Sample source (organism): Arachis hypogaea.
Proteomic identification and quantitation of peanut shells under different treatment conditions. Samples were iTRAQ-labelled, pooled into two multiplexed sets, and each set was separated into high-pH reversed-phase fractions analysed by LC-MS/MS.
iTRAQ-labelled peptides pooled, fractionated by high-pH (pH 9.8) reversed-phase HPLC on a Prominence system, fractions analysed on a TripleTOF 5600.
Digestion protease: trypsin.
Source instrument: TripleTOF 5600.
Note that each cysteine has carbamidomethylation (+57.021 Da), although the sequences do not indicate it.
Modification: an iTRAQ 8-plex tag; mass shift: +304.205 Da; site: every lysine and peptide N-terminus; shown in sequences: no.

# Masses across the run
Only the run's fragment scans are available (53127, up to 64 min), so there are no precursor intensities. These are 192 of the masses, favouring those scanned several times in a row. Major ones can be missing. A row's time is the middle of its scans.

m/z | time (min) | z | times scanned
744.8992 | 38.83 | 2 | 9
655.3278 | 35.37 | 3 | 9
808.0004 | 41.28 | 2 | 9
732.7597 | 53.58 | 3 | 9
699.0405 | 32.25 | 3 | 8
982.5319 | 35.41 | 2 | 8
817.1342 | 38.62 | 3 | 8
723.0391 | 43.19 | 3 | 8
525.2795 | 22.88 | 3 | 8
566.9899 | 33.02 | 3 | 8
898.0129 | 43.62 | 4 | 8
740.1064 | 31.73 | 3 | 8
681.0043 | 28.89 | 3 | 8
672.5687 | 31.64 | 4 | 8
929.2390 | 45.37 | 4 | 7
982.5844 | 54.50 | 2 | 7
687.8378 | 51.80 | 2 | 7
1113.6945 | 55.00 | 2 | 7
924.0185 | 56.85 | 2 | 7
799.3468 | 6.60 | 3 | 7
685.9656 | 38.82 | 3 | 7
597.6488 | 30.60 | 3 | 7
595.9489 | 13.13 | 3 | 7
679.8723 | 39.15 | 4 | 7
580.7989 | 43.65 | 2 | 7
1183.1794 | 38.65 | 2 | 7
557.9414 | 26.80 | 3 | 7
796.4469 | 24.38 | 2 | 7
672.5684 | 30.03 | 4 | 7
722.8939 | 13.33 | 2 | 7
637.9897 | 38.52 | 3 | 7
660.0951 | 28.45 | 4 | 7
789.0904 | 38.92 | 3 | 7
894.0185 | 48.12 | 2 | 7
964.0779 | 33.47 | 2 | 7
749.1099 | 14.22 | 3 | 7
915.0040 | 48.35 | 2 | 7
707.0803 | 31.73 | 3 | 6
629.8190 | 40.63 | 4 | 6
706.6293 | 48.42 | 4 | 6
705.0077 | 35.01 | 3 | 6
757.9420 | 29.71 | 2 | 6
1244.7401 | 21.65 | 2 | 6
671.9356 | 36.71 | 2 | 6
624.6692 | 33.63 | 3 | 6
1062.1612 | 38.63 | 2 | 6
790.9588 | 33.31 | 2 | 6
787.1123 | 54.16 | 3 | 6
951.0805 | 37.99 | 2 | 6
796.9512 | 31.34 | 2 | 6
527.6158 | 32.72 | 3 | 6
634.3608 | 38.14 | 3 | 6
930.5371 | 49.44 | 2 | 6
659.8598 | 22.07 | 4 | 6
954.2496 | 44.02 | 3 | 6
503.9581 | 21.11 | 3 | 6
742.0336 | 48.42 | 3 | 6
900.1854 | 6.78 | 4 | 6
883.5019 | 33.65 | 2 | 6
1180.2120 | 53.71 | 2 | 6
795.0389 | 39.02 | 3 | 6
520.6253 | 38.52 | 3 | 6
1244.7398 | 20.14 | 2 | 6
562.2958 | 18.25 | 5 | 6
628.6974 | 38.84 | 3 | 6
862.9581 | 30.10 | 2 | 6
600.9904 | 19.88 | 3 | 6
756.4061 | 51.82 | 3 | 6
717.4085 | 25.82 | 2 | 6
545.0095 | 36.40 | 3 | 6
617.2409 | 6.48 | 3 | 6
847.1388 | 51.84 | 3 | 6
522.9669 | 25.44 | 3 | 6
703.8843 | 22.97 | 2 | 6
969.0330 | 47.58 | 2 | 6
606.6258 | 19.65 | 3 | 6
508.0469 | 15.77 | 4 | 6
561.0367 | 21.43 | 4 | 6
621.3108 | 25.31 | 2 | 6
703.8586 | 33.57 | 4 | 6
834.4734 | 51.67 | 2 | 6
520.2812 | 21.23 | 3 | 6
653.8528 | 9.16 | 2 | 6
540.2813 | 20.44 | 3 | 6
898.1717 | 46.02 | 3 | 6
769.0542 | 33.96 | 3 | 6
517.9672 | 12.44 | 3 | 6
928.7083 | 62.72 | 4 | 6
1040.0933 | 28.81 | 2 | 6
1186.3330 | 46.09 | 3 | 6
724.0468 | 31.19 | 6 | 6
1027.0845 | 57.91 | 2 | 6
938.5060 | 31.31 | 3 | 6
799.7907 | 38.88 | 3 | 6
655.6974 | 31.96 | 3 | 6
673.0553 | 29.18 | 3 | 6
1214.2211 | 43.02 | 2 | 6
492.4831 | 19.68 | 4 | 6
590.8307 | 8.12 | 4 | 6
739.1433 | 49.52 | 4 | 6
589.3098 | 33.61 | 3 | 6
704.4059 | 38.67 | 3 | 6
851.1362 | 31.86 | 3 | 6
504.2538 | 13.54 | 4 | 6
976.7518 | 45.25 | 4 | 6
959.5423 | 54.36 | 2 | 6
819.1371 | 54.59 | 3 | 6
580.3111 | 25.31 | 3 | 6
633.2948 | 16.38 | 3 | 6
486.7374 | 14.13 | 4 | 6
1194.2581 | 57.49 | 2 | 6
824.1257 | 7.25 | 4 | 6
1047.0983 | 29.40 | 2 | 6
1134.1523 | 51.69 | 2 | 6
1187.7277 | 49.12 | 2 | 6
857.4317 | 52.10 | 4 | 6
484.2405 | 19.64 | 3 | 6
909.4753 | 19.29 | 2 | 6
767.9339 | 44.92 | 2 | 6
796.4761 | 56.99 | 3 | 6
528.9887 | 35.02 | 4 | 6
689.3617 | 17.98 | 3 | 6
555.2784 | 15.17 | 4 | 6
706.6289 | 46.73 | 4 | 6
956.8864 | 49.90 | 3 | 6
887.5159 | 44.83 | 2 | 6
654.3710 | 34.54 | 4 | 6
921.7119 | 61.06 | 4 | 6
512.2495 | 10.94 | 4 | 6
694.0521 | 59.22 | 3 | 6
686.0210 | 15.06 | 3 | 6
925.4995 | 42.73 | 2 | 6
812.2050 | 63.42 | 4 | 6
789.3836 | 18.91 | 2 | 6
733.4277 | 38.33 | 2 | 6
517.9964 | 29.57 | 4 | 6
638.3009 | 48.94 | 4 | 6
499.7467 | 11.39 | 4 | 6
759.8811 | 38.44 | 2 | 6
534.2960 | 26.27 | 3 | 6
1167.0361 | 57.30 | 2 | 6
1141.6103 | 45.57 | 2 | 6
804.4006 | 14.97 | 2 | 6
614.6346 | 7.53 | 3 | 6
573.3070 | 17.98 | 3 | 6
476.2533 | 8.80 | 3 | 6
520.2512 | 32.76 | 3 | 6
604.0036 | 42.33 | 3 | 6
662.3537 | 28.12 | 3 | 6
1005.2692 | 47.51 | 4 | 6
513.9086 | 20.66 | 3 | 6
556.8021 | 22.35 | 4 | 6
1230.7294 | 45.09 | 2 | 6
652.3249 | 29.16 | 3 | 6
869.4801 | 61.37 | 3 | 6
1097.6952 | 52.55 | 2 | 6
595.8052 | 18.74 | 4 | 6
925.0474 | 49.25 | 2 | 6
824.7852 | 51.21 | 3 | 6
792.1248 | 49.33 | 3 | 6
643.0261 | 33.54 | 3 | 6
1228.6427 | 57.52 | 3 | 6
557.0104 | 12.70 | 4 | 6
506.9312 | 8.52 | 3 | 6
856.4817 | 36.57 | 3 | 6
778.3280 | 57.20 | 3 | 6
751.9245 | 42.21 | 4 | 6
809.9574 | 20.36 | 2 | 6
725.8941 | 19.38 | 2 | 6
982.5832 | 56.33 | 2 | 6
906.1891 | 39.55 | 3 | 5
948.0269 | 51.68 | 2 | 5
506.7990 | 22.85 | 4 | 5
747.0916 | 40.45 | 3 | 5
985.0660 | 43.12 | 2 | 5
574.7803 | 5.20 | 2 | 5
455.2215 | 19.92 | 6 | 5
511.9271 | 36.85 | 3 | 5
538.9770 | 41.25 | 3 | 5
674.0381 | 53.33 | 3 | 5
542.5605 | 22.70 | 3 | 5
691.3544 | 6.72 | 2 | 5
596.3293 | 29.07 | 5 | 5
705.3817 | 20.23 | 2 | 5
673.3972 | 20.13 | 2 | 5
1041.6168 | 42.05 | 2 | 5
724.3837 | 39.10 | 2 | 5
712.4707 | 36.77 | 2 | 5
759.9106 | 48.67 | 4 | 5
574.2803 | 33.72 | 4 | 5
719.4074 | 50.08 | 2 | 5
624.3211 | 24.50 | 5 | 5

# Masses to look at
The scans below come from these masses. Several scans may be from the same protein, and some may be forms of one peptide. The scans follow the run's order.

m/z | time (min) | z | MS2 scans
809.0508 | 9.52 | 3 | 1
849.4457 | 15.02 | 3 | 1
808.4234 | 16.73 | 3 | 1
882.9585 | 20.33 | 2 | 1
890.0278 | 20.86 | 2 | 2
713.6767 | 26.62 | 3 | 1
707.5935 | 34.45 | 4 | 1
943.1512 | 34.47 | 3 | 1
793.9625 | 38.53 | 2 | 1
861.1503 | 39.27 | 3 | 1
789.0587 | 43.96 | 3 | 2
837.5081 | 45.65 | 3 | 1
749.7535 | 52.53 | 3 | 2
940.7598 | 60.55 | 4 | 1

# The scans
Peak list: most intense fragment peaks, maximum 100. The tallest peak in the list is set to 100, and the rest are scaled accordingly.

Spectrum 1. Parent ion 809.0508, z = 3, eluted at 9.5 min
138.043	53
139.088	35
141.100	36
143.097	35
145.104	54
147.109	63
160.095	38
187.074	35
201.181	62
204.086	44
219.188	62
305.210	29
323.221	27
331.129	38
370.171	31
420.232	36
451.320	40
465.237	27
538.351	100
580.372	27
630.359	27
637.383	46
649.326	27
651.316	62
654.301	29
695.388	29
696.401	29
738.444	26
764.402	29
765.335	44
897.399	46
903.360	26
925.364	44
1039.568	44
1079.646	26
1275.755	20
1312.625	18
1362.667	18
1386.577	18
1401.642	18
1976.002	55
Peak assignments: 451.32 is y1, 465.24 is b1, 538.35 is y2, 651.32 is b3, 654.30 is y15³⁺, 765.34 is b4, 925.36 is b5, 1039.57 is y7, 1386.58 is b9
Rank 1: CGENCSCTIDGETVSK
How sure: high
Protein: Uncharacterized protein (Ahy_Scaffold1g107437, A0A444WVW5)

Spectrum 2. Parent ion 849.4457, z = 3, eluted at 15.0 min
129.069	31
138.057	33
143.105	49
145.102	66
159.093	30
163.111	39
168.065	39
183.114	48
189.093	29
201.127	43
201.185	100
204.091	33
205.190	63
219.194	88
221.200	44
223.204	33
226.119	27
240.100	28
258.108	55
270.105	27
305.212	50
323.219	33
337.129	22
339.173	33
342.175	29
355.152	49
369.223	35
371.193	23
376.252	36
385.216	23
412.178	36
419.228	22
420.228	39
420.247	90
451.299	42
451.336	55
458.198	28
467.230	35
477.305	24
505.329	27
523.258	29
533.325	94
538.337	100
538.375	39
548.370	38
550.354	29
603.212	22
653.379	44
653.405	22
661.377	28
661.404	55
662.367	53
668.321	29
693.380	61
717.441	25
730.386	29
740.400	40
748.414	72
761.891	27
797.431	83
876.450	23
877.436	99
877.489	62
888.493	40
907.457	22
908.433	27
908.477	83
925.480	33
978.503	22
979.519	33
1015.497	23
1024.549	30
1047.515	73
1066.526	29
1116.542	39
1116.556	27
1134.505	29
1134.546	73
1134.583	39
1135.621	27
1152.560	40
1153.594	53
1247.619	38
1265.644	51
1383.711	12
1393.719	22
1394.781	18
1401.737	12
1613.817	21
Peak assignments: 305.21 is tag ion, 371.19 is int(IQE), 420.25 is b1, 505.33 is a2, 533.33 is b2, 653.38 is y3, 661.38 is b3, 740.40 is y4, 748.41 is b4, 797.43 is y5, 908.48 is y6-NH3, 925.48 is y6, 978.50 is b6, 1024.55 is y7, 1047.52 is b7-H2O, 1134.55 is b8-H2O, 1152.56 is b8, 1153.59 is y8, 1247.62 is b9-H2O, 1265.64 is b9, 1393.72 is b10
Rank 1: DLQSETSSIQEVQGSN[Deamidated]SK
How sure: high
Protein: DEP domain-containing protein (Ahy_A08g038358, A0A445BT99)

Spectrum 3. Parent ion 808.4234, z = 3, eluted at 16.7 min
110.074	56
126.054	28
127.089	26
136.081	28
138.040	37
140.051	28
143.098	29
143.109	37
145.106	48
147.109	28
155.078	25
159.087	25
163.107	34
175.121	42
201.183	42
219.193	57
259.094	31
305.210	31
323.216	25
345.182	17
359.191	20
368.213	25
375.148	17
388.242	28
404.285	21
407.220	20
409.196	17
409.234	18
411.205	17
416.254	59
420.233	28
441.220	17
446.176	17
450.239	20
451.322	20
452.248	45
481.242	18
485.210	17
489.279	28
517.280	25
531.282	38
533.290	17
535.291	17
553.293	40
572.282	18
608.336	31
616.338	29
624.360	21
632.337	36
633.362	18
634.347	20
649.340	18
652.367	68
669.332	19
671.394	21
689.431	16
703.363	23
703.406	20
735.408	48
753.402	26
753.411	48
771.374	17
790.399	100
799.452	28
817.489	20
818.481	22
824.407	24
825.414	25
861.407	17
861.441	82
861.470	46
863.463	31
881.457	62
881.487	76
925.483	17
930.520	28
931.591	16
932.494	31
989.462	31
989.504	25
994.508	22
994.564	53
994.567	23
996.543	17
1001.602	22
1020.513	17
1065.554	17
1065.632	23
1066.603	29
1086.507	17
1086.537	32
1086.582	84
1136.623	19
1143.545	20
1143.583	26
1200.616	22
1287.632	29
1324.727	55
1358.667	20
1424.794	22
Peak assignments: 175.12 is y1, 305.21 is tag ion, 375.15 is int(SATD), 416.25 is y4, 452.25 is b1, 531.28 is y5, 535.29 is b2-H2O, 553.29 is b2, 572.28 is y13²⁺, 624.36 is a3, 632.34 is y6, 634.35 is b3-H2O, 652.37 is b3, 703.36 is y7, 735.41 is b4-H2O, 753.41 is b4, 790.40 is y8, 861.44 is y9, 863.46 is b5-H2O, 881.46 is b5, 932.49 is y10, 989.50 is y11, 994.56 is b6, 1086.54 is y12, 1136.62 is b8, 1143.58 is y13, 1200.62 is y14, 1287.63 is y15, 1358.67 is y16
Rank 1: M[Oxidation]TVTQLAASGGPGAASATDVAAR
How sure: very high
Protein: RRM domain-containing protein (Ahy_B03g063115, A0A444ZWB2)

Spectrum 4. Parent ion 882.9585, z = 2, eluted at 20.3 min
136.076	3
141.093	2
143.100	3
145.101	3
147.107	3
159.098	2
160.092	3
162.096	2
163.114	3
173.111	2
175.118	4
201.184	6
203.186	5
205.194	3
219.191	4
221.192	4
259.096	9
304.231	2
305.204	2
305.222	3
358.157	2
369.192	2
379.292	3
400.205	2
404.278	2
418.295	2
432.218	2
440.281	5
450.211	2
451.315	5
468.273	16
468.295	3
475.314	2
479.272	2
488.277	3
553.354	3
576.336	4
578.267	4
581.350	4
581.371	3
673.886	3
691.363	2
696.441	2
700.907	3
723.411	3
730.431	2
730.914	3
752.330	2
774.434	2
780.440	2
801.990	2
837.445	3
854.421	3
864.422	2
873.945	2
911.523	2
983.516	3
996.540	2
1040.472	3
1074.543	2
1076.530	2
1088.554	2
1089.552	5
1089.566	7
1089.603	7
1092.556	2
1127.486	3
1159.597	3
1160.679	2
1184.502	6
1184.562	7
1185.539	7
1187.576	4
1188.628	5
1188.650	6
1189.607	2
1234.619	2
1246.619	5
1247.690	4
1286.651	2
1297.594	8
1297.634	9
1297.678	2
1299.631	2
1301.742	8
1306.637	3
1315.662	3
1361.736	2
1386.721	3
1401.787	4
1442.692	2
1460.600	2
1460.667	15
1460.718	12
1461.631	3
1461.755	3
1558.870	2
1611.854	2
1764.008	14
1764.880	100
Peak assignments: 136.08 is immonium Y, 175.12 is y1, 440.28 is a1, 450.21 is y4, 468.27 is b1, 578.27 is y5, 581.35 is b2, 691.36 is y6, 854.42 is y7, 873.95 is p-H2O²⁺, 1040.47 is y9, 1074.54 is b7, 1297.63 is y12, 1297.68 is b9-H2O, 1315.66 is b9, 1764.88 is p
Rank 1: YIGSGEYIQMSGR
How sure: high
Protein: RNA helicase (Ahy_A03g013368, A0A445DVI1)

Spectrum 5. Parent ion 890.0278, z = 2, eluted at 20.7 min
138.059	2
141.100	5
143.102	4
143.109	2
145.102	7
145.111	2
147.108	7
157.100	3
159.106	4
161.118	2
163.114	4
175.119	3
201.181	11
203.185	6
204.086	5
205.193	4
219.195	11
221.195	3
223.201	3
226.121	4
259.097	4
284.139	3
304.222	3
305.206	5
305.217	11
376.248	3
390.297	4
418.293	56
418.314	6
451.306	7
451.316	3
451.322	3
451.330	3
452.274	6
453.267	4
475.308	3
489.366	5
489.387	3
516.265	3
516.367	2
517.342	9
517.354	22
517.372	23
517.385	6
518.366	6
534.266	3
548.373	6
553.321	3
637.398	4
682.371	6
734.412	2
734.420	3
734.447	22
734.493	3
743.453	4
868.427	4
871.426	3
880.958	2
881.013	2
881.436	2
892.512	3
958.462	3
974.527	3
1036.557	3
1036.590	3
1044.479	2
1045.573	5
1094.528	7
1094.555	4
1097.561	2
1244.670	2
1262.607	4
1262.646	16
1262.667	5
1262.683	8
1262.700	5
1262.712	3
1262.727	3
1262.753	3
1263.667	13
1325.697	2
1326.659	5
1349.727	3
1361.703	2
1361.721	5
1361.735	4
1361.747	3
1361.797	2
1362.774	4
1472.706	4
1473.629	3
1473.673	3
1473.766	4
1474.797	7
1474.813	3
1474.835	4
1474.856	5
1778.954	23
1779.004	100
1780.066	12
Peak assignments: 390.30 is a1, 418.29 is b1, 451.32 is y1, 489.37 is a2, 517.37 is b2, 637.40 is y2, 734.45 is y3, 743.45 is b4, 881.01 is p-H2O²⁺, 892.51 is y5, 974.53 is b7, 1036.56 is y7, 1045.57 is b8, 1244.67 is y9-H2O, 1262.67 is y9, 1361.74 is y10, 1779.00 is p
Rank 1: IVPEGSSAPWK
How sure: very high
Protein: Secondary thiamine-phosphate synthase enzyme (Ahy_B04g070768, A0A444ZIV6)

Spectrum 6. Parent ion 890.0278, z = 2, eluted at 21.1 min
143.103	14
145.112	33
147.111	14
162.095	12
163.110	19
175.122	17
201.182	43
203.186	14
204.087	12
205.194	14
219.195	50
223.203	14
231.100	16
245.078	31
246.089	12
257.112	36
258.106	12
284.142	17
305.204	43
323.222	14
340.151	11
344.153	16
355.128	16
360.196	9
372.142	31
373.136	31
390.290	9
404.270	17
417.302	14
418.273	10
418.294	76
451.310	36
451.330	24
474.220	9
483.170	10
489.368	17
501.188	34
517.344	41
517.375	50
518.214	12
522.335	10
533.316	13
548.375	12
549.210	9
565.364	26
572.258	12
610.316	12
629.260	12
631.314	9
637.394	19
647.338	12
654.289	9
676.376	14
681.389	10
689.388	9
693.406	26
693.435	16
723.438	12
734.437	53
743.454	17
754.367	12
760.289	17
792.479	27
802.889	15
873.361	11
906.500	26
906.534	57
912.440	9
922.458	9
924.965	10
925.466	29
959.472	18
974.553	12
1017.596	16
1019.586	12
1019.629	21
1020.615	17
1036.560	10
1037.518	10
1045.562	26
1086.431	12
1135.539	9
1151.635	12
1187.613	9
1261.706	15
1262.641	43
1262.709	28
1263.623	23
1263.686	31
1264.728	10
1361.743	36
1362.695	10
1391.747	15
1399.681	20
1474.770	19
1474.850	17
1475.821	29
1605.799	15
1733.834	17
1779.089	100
The same precursor as scan 5 and at about the same time. Shared peaks include scan 5's b4, b8, y1, y2, y3, y7, y9 and y10.
Peak assignments: 418.29 is b1, 451.31 is y1, 489.37 is a2, 517.38 is b2, 637.39 is y2, 734.44 is y3, 743.45 is b4, 974.55 is b7, 1036.56 is y7, 1045.56 is b8, 1262.64 is y9, 1361.74 is y10
Rank 1: IVPEGSSAPWK
How sure: very high
Protein: Secondary thiamine-phosphate synthase enzyme (Ahy_B04g070768, A0A444ZIV6)

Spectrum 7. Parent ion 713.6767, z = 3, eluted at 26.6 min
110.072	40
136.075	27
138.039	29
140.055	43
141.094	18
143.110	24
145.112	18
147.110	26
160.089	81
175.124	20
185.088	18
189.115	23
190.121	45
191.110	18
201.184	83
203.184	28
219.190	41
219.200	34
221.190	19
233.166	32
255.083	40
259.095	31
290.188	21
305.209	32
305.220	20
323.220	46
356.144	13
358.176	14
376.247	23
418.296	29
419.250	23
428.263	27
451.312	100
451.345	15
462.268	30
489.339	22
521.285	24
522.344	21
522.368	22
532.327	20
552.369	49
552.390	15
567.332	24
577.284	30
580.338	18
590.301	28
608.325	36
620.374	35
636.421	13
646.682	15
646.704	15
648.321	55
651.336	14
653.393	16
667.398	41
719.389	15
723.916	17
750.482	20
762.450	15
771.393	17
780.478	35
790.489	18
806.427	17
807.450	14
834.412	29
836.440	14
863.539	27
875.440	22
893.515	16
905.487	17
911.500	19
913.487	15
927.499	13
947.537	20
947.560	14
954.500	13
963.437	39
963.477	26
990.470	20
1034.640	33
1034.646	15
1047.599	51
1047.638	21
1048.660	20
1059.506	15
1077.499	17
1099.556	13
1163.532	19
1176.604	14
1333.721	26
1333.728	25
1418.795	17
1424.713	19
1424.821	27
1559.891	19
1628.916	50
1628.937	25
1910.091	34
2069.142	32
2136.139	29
Peak assignments: 462.27 is y4, 521.29 is b2, 577.28 is y5, 590.30 is b3-H2O, 608.33 is b3, 648.32 is y6, 834.41 is b5, 990.47 is y9, 1059.51 is y10-H2O, 1077.50 is y10, 1176.60 is y11
Rank 1: SESPEEVSDNLADSLSR
How sure: high
Protein: Uncharacterized protein (Ahy_A01g001768, A0A445EPD7)

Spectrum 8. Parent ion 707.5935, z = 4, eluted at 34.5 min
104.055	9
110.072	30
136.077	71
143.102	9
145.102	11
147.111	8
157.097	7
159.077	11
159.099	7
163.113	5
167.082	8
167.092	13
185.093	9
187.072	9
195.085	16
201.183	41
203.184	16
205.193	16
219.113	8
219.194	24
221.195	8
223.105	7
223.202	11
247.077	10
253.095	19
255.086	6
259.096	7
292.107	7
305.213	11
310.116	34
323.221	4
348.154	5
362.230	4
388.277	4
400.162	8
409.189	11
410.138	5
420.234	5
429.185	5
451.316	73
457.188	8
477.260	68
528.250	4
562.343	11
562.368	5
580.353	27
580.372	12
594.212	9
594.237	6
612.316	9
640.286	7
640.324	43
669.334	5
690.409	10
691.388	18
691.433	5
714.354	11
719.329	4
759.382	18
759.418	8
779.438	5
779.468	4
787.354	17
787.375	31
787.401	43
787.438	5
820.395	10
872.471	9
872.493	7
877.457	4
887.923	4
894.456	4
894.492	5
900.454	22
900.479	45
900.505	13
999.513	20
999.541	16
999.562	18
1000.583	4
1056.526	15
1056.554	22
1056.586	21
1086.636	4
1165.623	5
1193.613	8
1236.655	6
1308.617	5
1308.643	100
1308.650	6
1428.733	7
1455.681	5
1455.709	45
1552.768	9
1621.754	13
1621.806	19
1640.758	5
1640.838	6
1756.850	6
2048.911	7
Peak assignments: 104.06 is immonium M, 110.07 is immonium H, 136.08 is immonium Y, 157.10 is int(VG), 159.08 is int(DA-CO), 167.08 is int(PS-H2O), 167.09 is int(GH-CO), 185.09 is int(PS), 187.07 is int(DA), 195.09 is int(GH), 305.21 is tag ion, 310.12 is int(GHD), 348.15 is int(PSY), 362.23 is b1, 400.16 is int(HDF), 410.14 is int(YMD), 451.32 is y1, 477.26 is b2, 562.34 is y2-H2O, 580.35 is y2, 640.32 is b3, 690.41 is y3-H2O, 691.39 is y3-NH3, 779.47 is y4, 787.40 is b4, 820.40 is b12²⁺, 877.46 is y5-NH3, 894.49 is y5, 900.48 is b5, 999.54 is b6, 1056.55 is b7, 1165.62 is a8, 1193.61 is b8, 1308.65 is b9, 1455.71 is b10, 1552.77 is b11, 1621.81 is b12-H2O, 2048.91 is b15
Rank 1: GDYFLVGHDFPSYMDAQEK
How sure: very high
Protein: Alpha-1,4 glucan phosphorylase (Ahy_B01g051884, A0A445AN05)

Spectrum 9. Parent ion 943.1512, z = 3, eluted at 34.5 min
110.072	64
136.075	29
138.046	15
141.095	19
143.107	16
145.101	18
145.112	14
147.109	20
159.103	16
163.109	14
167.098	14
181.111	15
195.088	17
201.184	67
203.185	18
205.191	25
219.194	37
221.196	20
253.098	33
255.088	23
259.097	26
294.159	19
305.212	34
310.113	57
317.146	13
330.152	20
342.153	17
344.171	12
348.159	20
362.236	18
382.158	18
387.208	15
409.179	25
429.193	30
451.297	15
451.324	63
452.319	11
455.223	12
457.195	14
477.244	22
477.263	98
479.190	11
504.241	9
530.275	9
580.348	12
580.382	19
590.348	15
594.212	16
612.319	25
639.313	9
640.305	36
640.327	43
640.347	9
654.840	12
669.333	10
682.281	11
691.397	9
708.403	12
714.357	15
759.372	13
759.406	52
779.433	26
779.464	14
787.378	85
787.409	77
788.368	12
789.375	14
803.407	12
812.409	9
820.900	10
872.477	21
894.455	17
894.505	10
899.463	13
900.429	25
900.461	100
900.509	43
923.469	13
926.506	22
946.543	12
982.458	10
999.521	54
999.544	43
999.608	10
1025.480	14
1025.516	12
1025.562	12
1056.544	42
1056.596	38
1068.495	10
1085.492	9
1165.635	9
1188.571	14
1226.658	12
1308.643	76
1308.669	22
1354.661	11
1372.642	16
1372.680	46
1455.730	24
Same neutral mass as scan 8, in a different charge state and at about the same time. Recurring here: that scan's b2, b3, b5, b6, b9, b10, y1 and y4.
Peak assignments: 110.07 is immonium H, 136.08 is immonium Y, 294.16 is int(VGH), 305.21 is tag ion, 310.11 is int(GHD), 348.16 is int(PSY), 362.24 is b1, 451.32 is y1, 477.26 is b2, 612.32 is a3, 640.33 is b3, 654.84 is b9²⁺, 691.40 is y3-NH3, 779.46 is y4, 787.38 is b4, 900.46 is b5, 999.54 is b6, 1025.52 is y6, 1188.57 is y7, 1308.64 is b9, 1354.66 is y9-H2O, 1372.68 is y9, 1455.73 is b10
Rank 1: GDYFLVGHDFPSYMDAQEK
How sure: very high
Protein: Alpha-1,4 glucan phosphorylase (Ahy_B01g051884, A0A445AN05)

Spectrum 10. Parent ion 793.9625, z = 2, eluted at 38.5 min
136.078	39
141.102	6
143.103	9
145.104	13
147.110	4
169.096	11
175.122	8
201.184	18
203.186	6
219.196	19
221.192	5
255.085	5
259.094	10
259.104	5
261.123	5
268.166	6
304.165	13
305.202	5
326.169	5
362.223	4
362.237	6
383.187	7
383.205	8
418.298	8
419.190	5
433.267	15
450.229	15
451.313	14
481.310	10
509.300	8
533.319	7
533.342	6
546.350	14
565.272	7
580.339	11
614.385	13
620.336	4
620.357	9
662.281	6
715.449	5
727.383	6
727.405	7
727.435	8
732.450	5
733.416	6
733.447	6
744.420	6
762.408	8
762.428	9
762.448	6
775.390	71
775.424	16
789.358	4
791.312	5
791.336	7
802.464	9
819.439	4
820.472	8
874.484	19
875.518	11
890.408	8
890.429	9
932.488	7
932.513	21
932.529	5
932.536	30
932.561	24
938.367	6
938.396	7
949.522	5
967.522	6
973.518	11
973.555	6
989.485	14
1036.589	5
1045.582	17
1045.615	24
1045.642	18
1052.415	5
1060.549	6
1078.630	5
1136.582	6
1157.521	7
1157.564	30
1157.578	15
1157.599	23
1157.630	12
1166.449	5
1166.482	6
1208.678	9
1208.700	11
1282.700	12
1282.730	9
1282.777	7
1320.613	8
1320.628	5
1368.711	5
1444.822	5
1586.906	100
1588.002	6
Peak assignments: 136.08 is immonium Y, 362.24 is b1, 451.31 is y1, 481.31 is a2, 509.30 is b2, 580.34 is b3, 614.39 is y2, 727.41 is b4, 874.48 is b5, 973.56 is b6, 1078.63 is y6, 1208.68 is y7-NH3
Rank 1: GFAFFVYK
How sure: high
Protein: RRM domain-containing protein (Ahy_B03g063115, A0A444ZWB2)

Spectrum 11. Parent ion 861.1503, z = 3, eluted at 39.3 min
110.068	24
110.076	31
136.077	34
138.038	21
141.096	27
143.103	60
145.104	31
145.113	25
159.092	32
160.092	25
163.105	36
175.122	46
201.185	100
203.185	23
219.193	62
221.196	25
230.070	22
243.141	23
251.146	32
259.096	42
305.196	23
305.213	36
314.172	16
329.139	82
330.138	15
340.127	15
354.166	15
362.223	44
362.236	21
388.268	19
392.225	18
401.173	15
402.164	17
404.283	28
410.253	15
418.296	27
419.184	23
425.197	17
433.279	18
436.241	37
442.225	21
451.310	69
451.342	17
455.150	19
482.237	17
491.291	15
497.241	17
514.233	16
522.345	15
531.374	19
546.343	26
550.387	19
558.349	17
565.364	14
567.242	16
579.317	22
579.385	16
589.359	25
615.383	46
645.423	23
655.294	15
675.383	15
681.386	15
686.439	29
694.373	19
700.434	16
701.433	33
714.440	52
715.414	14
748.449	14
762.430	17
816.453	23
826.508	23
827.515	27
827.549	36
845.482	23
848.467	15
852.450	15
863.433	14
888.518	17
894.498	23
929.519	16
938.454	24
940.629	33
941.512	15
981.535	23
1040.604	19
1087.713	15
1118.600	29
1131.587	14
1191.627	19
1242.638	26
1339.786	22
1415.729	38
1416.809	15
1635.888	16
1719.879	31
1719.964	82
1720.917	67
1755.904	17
Peak assignments: 305.21 is tag ion, 362.24 is b1, 451.31 is y1, 550.39 is y2, 558.35 is b3, 615.38 is b4, 714.44 is b5, 826.51 is y4, 827.52 is b6, 940.63 is b7, 941.51 is y5, 1040.60 is y6, 1242.64 is y8
Rank 1: GPVGVILFNHSDVDFEVK with an M+1 precursor
How sure: low
Next best: GPVGVILFN[Deamidated]HSDVDFEVK (low)
The extra dalton could be deamidation or an isotope peak.
Protein: Deoxyuridine 5'-triphosphate nucleotidohydrolase (Ahy_A07g032370, A0A445C6R4)

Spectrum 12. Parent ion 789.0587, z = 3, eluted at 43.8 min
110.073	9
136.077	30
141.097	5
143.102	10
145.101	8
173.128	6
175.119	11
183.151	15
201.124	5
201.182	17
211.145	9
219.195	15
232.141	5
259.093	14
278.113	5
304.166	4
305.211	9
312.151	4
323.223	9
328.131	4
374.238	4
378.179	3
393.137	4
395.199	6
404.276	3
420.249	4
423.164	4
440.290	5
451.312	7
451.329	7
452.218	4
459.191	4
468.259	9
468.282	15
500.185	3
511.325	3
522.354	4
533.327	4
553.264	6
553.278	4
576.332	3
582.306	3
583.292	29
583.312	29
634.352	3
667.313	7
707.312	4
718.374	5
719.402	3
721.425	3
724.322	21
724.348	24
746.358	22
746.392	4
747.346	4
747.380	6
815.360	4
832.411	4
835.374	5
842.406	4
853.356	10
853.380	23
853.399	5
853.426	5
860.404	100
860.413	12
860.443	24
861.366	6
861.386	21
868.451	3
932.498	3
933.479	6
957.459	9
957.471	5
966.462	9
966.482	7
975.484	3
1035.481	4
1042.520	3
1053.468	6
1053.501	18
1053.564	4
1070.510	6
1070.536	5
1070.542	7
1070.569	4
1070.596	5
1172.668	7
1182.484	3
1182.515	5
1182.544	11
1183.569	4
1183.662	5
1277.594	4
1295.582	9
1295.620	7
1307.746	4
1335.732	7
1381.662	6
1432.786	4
Peak assignments: 136.08 is immonium Y, 175.12 is y1, 232.14 is y2, 278.11 is int(GYG), 305.21 is tag ion, 378.18 is y3-NH3, 393.14 is int(DYN), 395.20 is y3, 440.29 is a1, 452.22 is y4, 468.28 is b1, 553.28 is y5, 583.31 is b2, 667.31 is y6, 707.31 is y7-NH3, 718.37 is a3, 724.35 is y7, 746.36 is b3, 832.41 is a4, 835.37 is y8-H2O, 842.41 is b4-H2O, 853.38 is y8, 860.41 is b4, 957.46 is b5, 966.46 is y9, 1035.48 is y10-H2O, 1053.50 is y10, 1070.54 is b6, 1182.54 is y11, 1277.59 is y12-H2O, 1295.62 is y12
Rank 1: YDYNPLLESLEGNTGYGR
How sure: very high
Protein: Alpha-1,4 glucan phosphorylase (Ahy_B01g051884, A0A445AN05)

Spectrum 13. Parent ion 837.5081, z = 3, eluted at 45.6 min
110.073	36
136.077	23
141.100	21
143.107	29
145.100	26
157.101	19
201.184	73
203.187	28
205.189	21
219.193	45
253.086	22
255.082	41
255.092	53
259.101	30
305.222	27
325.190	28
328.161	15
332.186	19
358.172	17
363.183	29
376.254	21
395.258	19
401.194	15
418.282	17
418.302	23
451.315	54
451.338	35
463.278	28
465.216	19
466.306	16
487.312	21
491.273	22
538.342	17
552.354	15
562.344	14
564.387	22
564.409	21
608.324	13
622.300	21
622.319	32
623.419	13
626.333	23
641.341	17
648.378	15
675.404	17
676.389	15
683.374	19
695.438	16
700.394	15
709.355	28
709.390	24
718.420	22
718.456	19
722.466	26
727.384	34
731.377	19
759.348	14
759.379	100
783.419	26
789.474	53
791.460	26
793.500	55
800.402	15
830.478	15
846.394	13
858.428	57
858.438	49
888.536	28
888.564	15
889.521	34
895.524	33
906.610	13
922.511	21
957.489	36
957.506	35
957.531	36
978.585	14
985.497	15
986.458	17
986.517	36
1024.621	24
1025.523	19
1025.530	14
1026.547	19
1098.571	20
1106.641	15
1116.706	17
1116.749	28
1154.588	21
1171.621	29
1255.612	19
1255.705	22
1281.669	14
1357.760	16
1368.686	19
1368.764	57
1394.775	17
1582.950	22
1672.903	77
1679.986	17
Peak assignments: 110.07 is immonium H, 451.32 is y1, 463.28 is a2, 491.27 is b2, 538.34 is y2, 622.32 is b3, 641.34 is b9²⁺, 722.47 is y4, 731.38 is a4, 759.38 is b4, 793.50 is y5, 858.44 is b5, 888.56 is y6-H2O, 906.61 is y6, 957.51 is b6, 978.59 is b16-NH3²⁺, 1116.75 is y8, 1281.67 is b9, 1394.78 is b10
Rank 1: GEMHVVPVQLPLIAALSK
How sure: very high
Protein: RNA helicase (Ahy_A03g013368, A0A445DVI1)

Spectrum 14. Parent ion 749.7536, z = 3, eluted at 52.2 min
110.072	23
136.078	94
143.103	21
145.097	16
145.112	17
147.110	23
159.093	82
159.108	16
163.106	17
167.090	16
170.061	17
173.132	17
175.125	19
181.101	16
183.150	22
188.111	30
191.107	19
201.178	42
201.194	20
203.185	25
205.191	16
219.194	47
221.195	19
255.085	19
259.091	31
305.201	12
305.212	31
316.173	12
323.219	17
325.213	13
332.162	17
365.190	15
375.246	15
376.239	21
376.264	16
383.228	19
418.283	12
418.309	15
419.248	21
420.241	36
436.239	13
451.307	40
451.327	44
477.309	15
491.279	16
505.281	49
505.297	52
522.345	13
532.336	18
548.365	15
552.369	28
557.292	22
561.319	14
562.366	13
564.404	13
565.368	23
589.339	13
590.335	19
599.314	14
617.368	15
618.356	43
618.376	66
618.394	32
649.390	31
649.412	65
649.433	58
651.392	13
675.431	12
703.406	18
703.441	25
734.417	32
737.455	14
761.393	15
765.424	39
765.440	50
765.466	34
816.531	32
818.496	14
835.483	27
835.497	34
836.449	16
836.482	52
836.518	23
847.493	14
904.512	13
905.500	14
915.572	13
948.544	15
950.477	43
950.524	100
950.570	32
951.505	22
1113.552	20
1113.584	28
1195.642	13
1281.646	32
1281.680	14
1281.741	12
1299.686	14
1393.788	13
Peak assignments: 136.08 is immonium Y, 159.09 is immonium W, 305.21 is tag ion, 325.21 is y3²⁺, 505.30 is b2, 552.37 is y2, 618.38 is b3, 649.41 is y3, 765.44 is b4, 835.50 is y4, 836.48 is b5, 950.52 is b6, 1113.58 is b7, 1195.64 is b8-NH3, 1281.68 is b9-H2O, 1299.69 is b9, 1393.79 is y9-H2O
Rank 1: AELFANYVSIWPTK
How sure: very high
Protein: Alpha-1,4 glucan phosphorylase (Ahy_B01g051884, A0A445AN05)

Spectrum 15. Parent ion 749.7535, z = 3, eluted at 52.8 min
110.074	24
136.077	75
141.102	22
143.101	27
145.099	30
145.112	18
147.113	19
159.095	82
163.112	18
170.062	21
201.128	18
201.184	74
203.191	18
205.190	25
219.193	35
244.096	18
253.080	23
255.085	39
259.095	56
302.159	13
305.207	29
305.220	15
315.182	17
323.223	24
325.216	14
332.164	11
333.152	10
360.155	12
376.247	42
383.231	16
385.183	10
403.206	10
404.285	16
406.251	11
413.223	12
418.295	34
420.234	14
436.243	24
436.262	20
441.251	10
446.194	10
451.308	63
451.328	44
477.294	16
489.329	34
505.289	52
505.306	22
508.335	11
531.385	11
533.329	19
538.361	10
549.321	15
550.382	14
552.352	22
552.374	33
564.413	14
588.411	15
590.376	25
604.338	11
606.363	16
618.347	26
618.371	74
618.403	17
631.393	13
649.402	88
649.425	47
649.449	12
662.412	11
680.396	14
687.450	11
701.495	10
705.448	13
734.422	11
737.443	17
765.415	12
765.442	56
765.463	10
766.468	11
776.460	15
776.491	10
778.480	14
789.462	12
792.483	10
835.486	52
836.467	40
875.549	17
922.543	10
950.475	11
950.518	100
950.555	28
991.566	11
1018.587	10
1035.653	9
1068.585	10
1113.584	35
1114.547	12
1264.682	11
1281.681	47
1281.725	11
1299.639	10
The same precursor as scan 14. Recurring here: that scan's b3, b4, b5, b6, b7, y3, y3²⁺ and y4.
Peak assignments: 136.08 is immonium Y, 325.22 is y3²⁺, 333.15 is int(FAN), 376.25 is b1, 385.18 is int(WPT), 451.31 is y1, 477.29 is a2, 505.29 is b2, 590.38 is a3, 618.37 is b3, 649.43 is y3, 737.44 is a4, 765.44 is b4, 835.49 is y4, 836.47 is b5, 950.52 is b6, 1018.59 is y6-NH3, 1113.58 is b7, 1281.68 is b9-H2O
Rank 1: AELFANYVSIWPTK
How sure: very high
Protein: Alpha-1,4 glucan phosphorylase (Ahy_B01g051884, A0A445AN05)

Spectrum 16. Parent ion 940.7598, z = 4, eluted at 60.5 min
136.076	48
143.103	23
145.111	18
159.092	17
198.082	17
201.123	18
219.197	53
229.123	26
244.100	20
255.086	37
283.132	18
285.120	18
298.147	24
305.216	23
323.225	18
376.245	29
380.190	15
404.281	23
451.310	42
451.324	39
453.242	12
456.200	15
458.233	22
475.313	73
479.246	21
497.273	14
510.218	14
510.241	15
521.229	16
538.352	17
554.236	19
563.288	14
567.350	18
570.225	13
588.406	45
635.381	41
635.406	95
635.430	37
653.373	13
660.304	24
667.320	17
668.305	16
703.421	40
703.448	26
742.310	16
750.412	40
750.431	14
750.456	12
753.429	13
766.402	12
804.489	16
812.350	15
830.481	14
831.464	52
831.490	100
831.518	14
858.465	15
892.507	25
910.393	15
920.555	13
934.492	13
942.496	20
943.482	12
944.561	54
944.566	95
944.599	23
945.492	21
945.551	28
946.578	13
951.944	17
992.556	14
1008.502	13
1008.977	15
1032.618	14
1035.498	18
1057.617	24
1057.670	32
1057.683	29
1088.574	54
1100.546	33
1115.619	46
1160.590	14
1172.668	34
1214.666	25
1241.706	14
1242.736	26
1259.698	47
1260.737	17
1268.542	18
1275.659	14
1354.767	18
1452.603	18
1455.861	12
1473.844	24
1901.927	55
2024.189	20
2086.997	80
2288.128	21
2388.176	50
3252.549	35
Peak assignments: 376.25 is b1, 451.32 is y1, 475.31 is b2, 538.35 is y2, 588.41 is b3, 635.41 is y3, 703.42 is b4, 750.43 is y4, 831.49 is b5, 944.57 is b6, 1008.50 is y15²⁺, 1035.50 is y16-NH3²⁺, 1057.67 is b7, 1088.57 is y7-NH3, 1100.55 is y17²⁺, 1172.67 is b8, 1241.71 is b9-H2O, 1259.70 is b9, 1354.77 is b10-H2O, 1455.86 is b11-H2O, 1473.84 is b11, 1901.93 is y14, 2087.00 is y16, 2388.18 is y19
Rank 1: AVLDQIIDSLTSLANPNEDHGFLNQDPSK
How sure: very high
Protein: Uncharacterized protein (Ahy_A01g001768, A0A445EPD7)

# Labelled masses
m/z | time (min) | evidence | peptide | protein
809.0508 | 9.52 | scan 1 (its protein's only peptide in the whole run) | CGENCSCTIDGETVSK | Uncharacterized protein (A0A444WVW5) (rests on one peptide)
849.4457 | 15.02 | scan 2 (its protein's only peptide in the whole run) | DLQSETSSIQEVQGSN[Deamidated]SK | DEP domain-containing protein (A0A445BT99) (rests on one peptide)
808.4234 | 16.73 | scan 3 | M[Oxidation]TVTQLAASGGPGAASATDVAAR | RRM domain-containing protein (A0A444ZWB2)
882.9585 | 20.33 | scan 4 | YIGSGEYIQMSGR | RNA helicase (A0A445DVI1)
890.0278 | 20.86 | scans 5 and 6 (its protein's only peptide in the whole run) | IVPEGSSAPWK | Secondary thiamine-phosphate synthase enzyme (A0A444ZIV6) (rests on one peptide)
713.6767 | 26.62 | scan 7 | SESPEEVSDNLADSLSR | Uncharacterized protein (A0A445EPD7)
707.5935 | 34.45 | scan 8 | GDYFLVGHDFPSYMDAQEK | Alpha-1,4 glucan phosphorylase (A0A445AN05)
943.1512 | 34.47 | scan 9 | GDYFLVGHDFPSYMDAQEK | Alpha-1,4 glucan phosphorylase (A0A445AN05)
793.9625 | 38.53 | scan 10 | GFAFFVYK | RRM domain-containing protein (A0A444ZWB2)
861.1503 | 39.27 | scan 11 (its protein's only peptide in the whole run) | GPVGVILFNHSDVDFEVK with an M+1 precursor (uncertain) | Deoxyuridine 5'-triphosphate nucleotidohydrolase (A0A445C6R4) (rests on one peptide)
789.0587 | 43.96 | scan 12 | YDYNPLLESLEGNTGYGR | Alpha-1,4 glucan phosphorylase (A0A445AN05)
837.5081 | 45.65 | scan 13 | GEMHVVPVQLPLIAALSK | RNA helicase (A0A445DVI1)
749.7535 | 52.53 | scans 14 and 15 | AELFANYVSIWPTK | Alpha-1,4 glucan phosphorylase (A0A445AN05)
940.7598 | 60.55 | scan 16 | AVLDQIIDSLTSLANPNEDHGFLNQDPSK | Uncharacterized protein (A0A445EPD7)

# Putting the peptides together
- Scans 3 and 10: 2 peptides of RRM domain-containing protein (Ahy_B03g063115, A0A444ZWB2). These scans cover residues 144-166 and 208-215 of its 454 residues.
- Scans 4 and 13: 2 peptides of RNA helicase (Ahy_A03g013368, A0A445DVI1). These scans cover residues 466-478 and 673-690 of its 991 residues.
- Scans 7 and 16: 2 peptides of Uncharacterized protein (Ahy_A01g001768, A0A445EPD7). These scans cover residues 507-523 and 584-612 of its 1136 residues.
- Scans 8, 9, 12, 14 and 15: 3 peptides of Alpha-1,4 glucan phosphorylase (Ahy_B01g051884, A0A445AN05). These scans cover residues 477-490 and 767-803 of its 850 residues.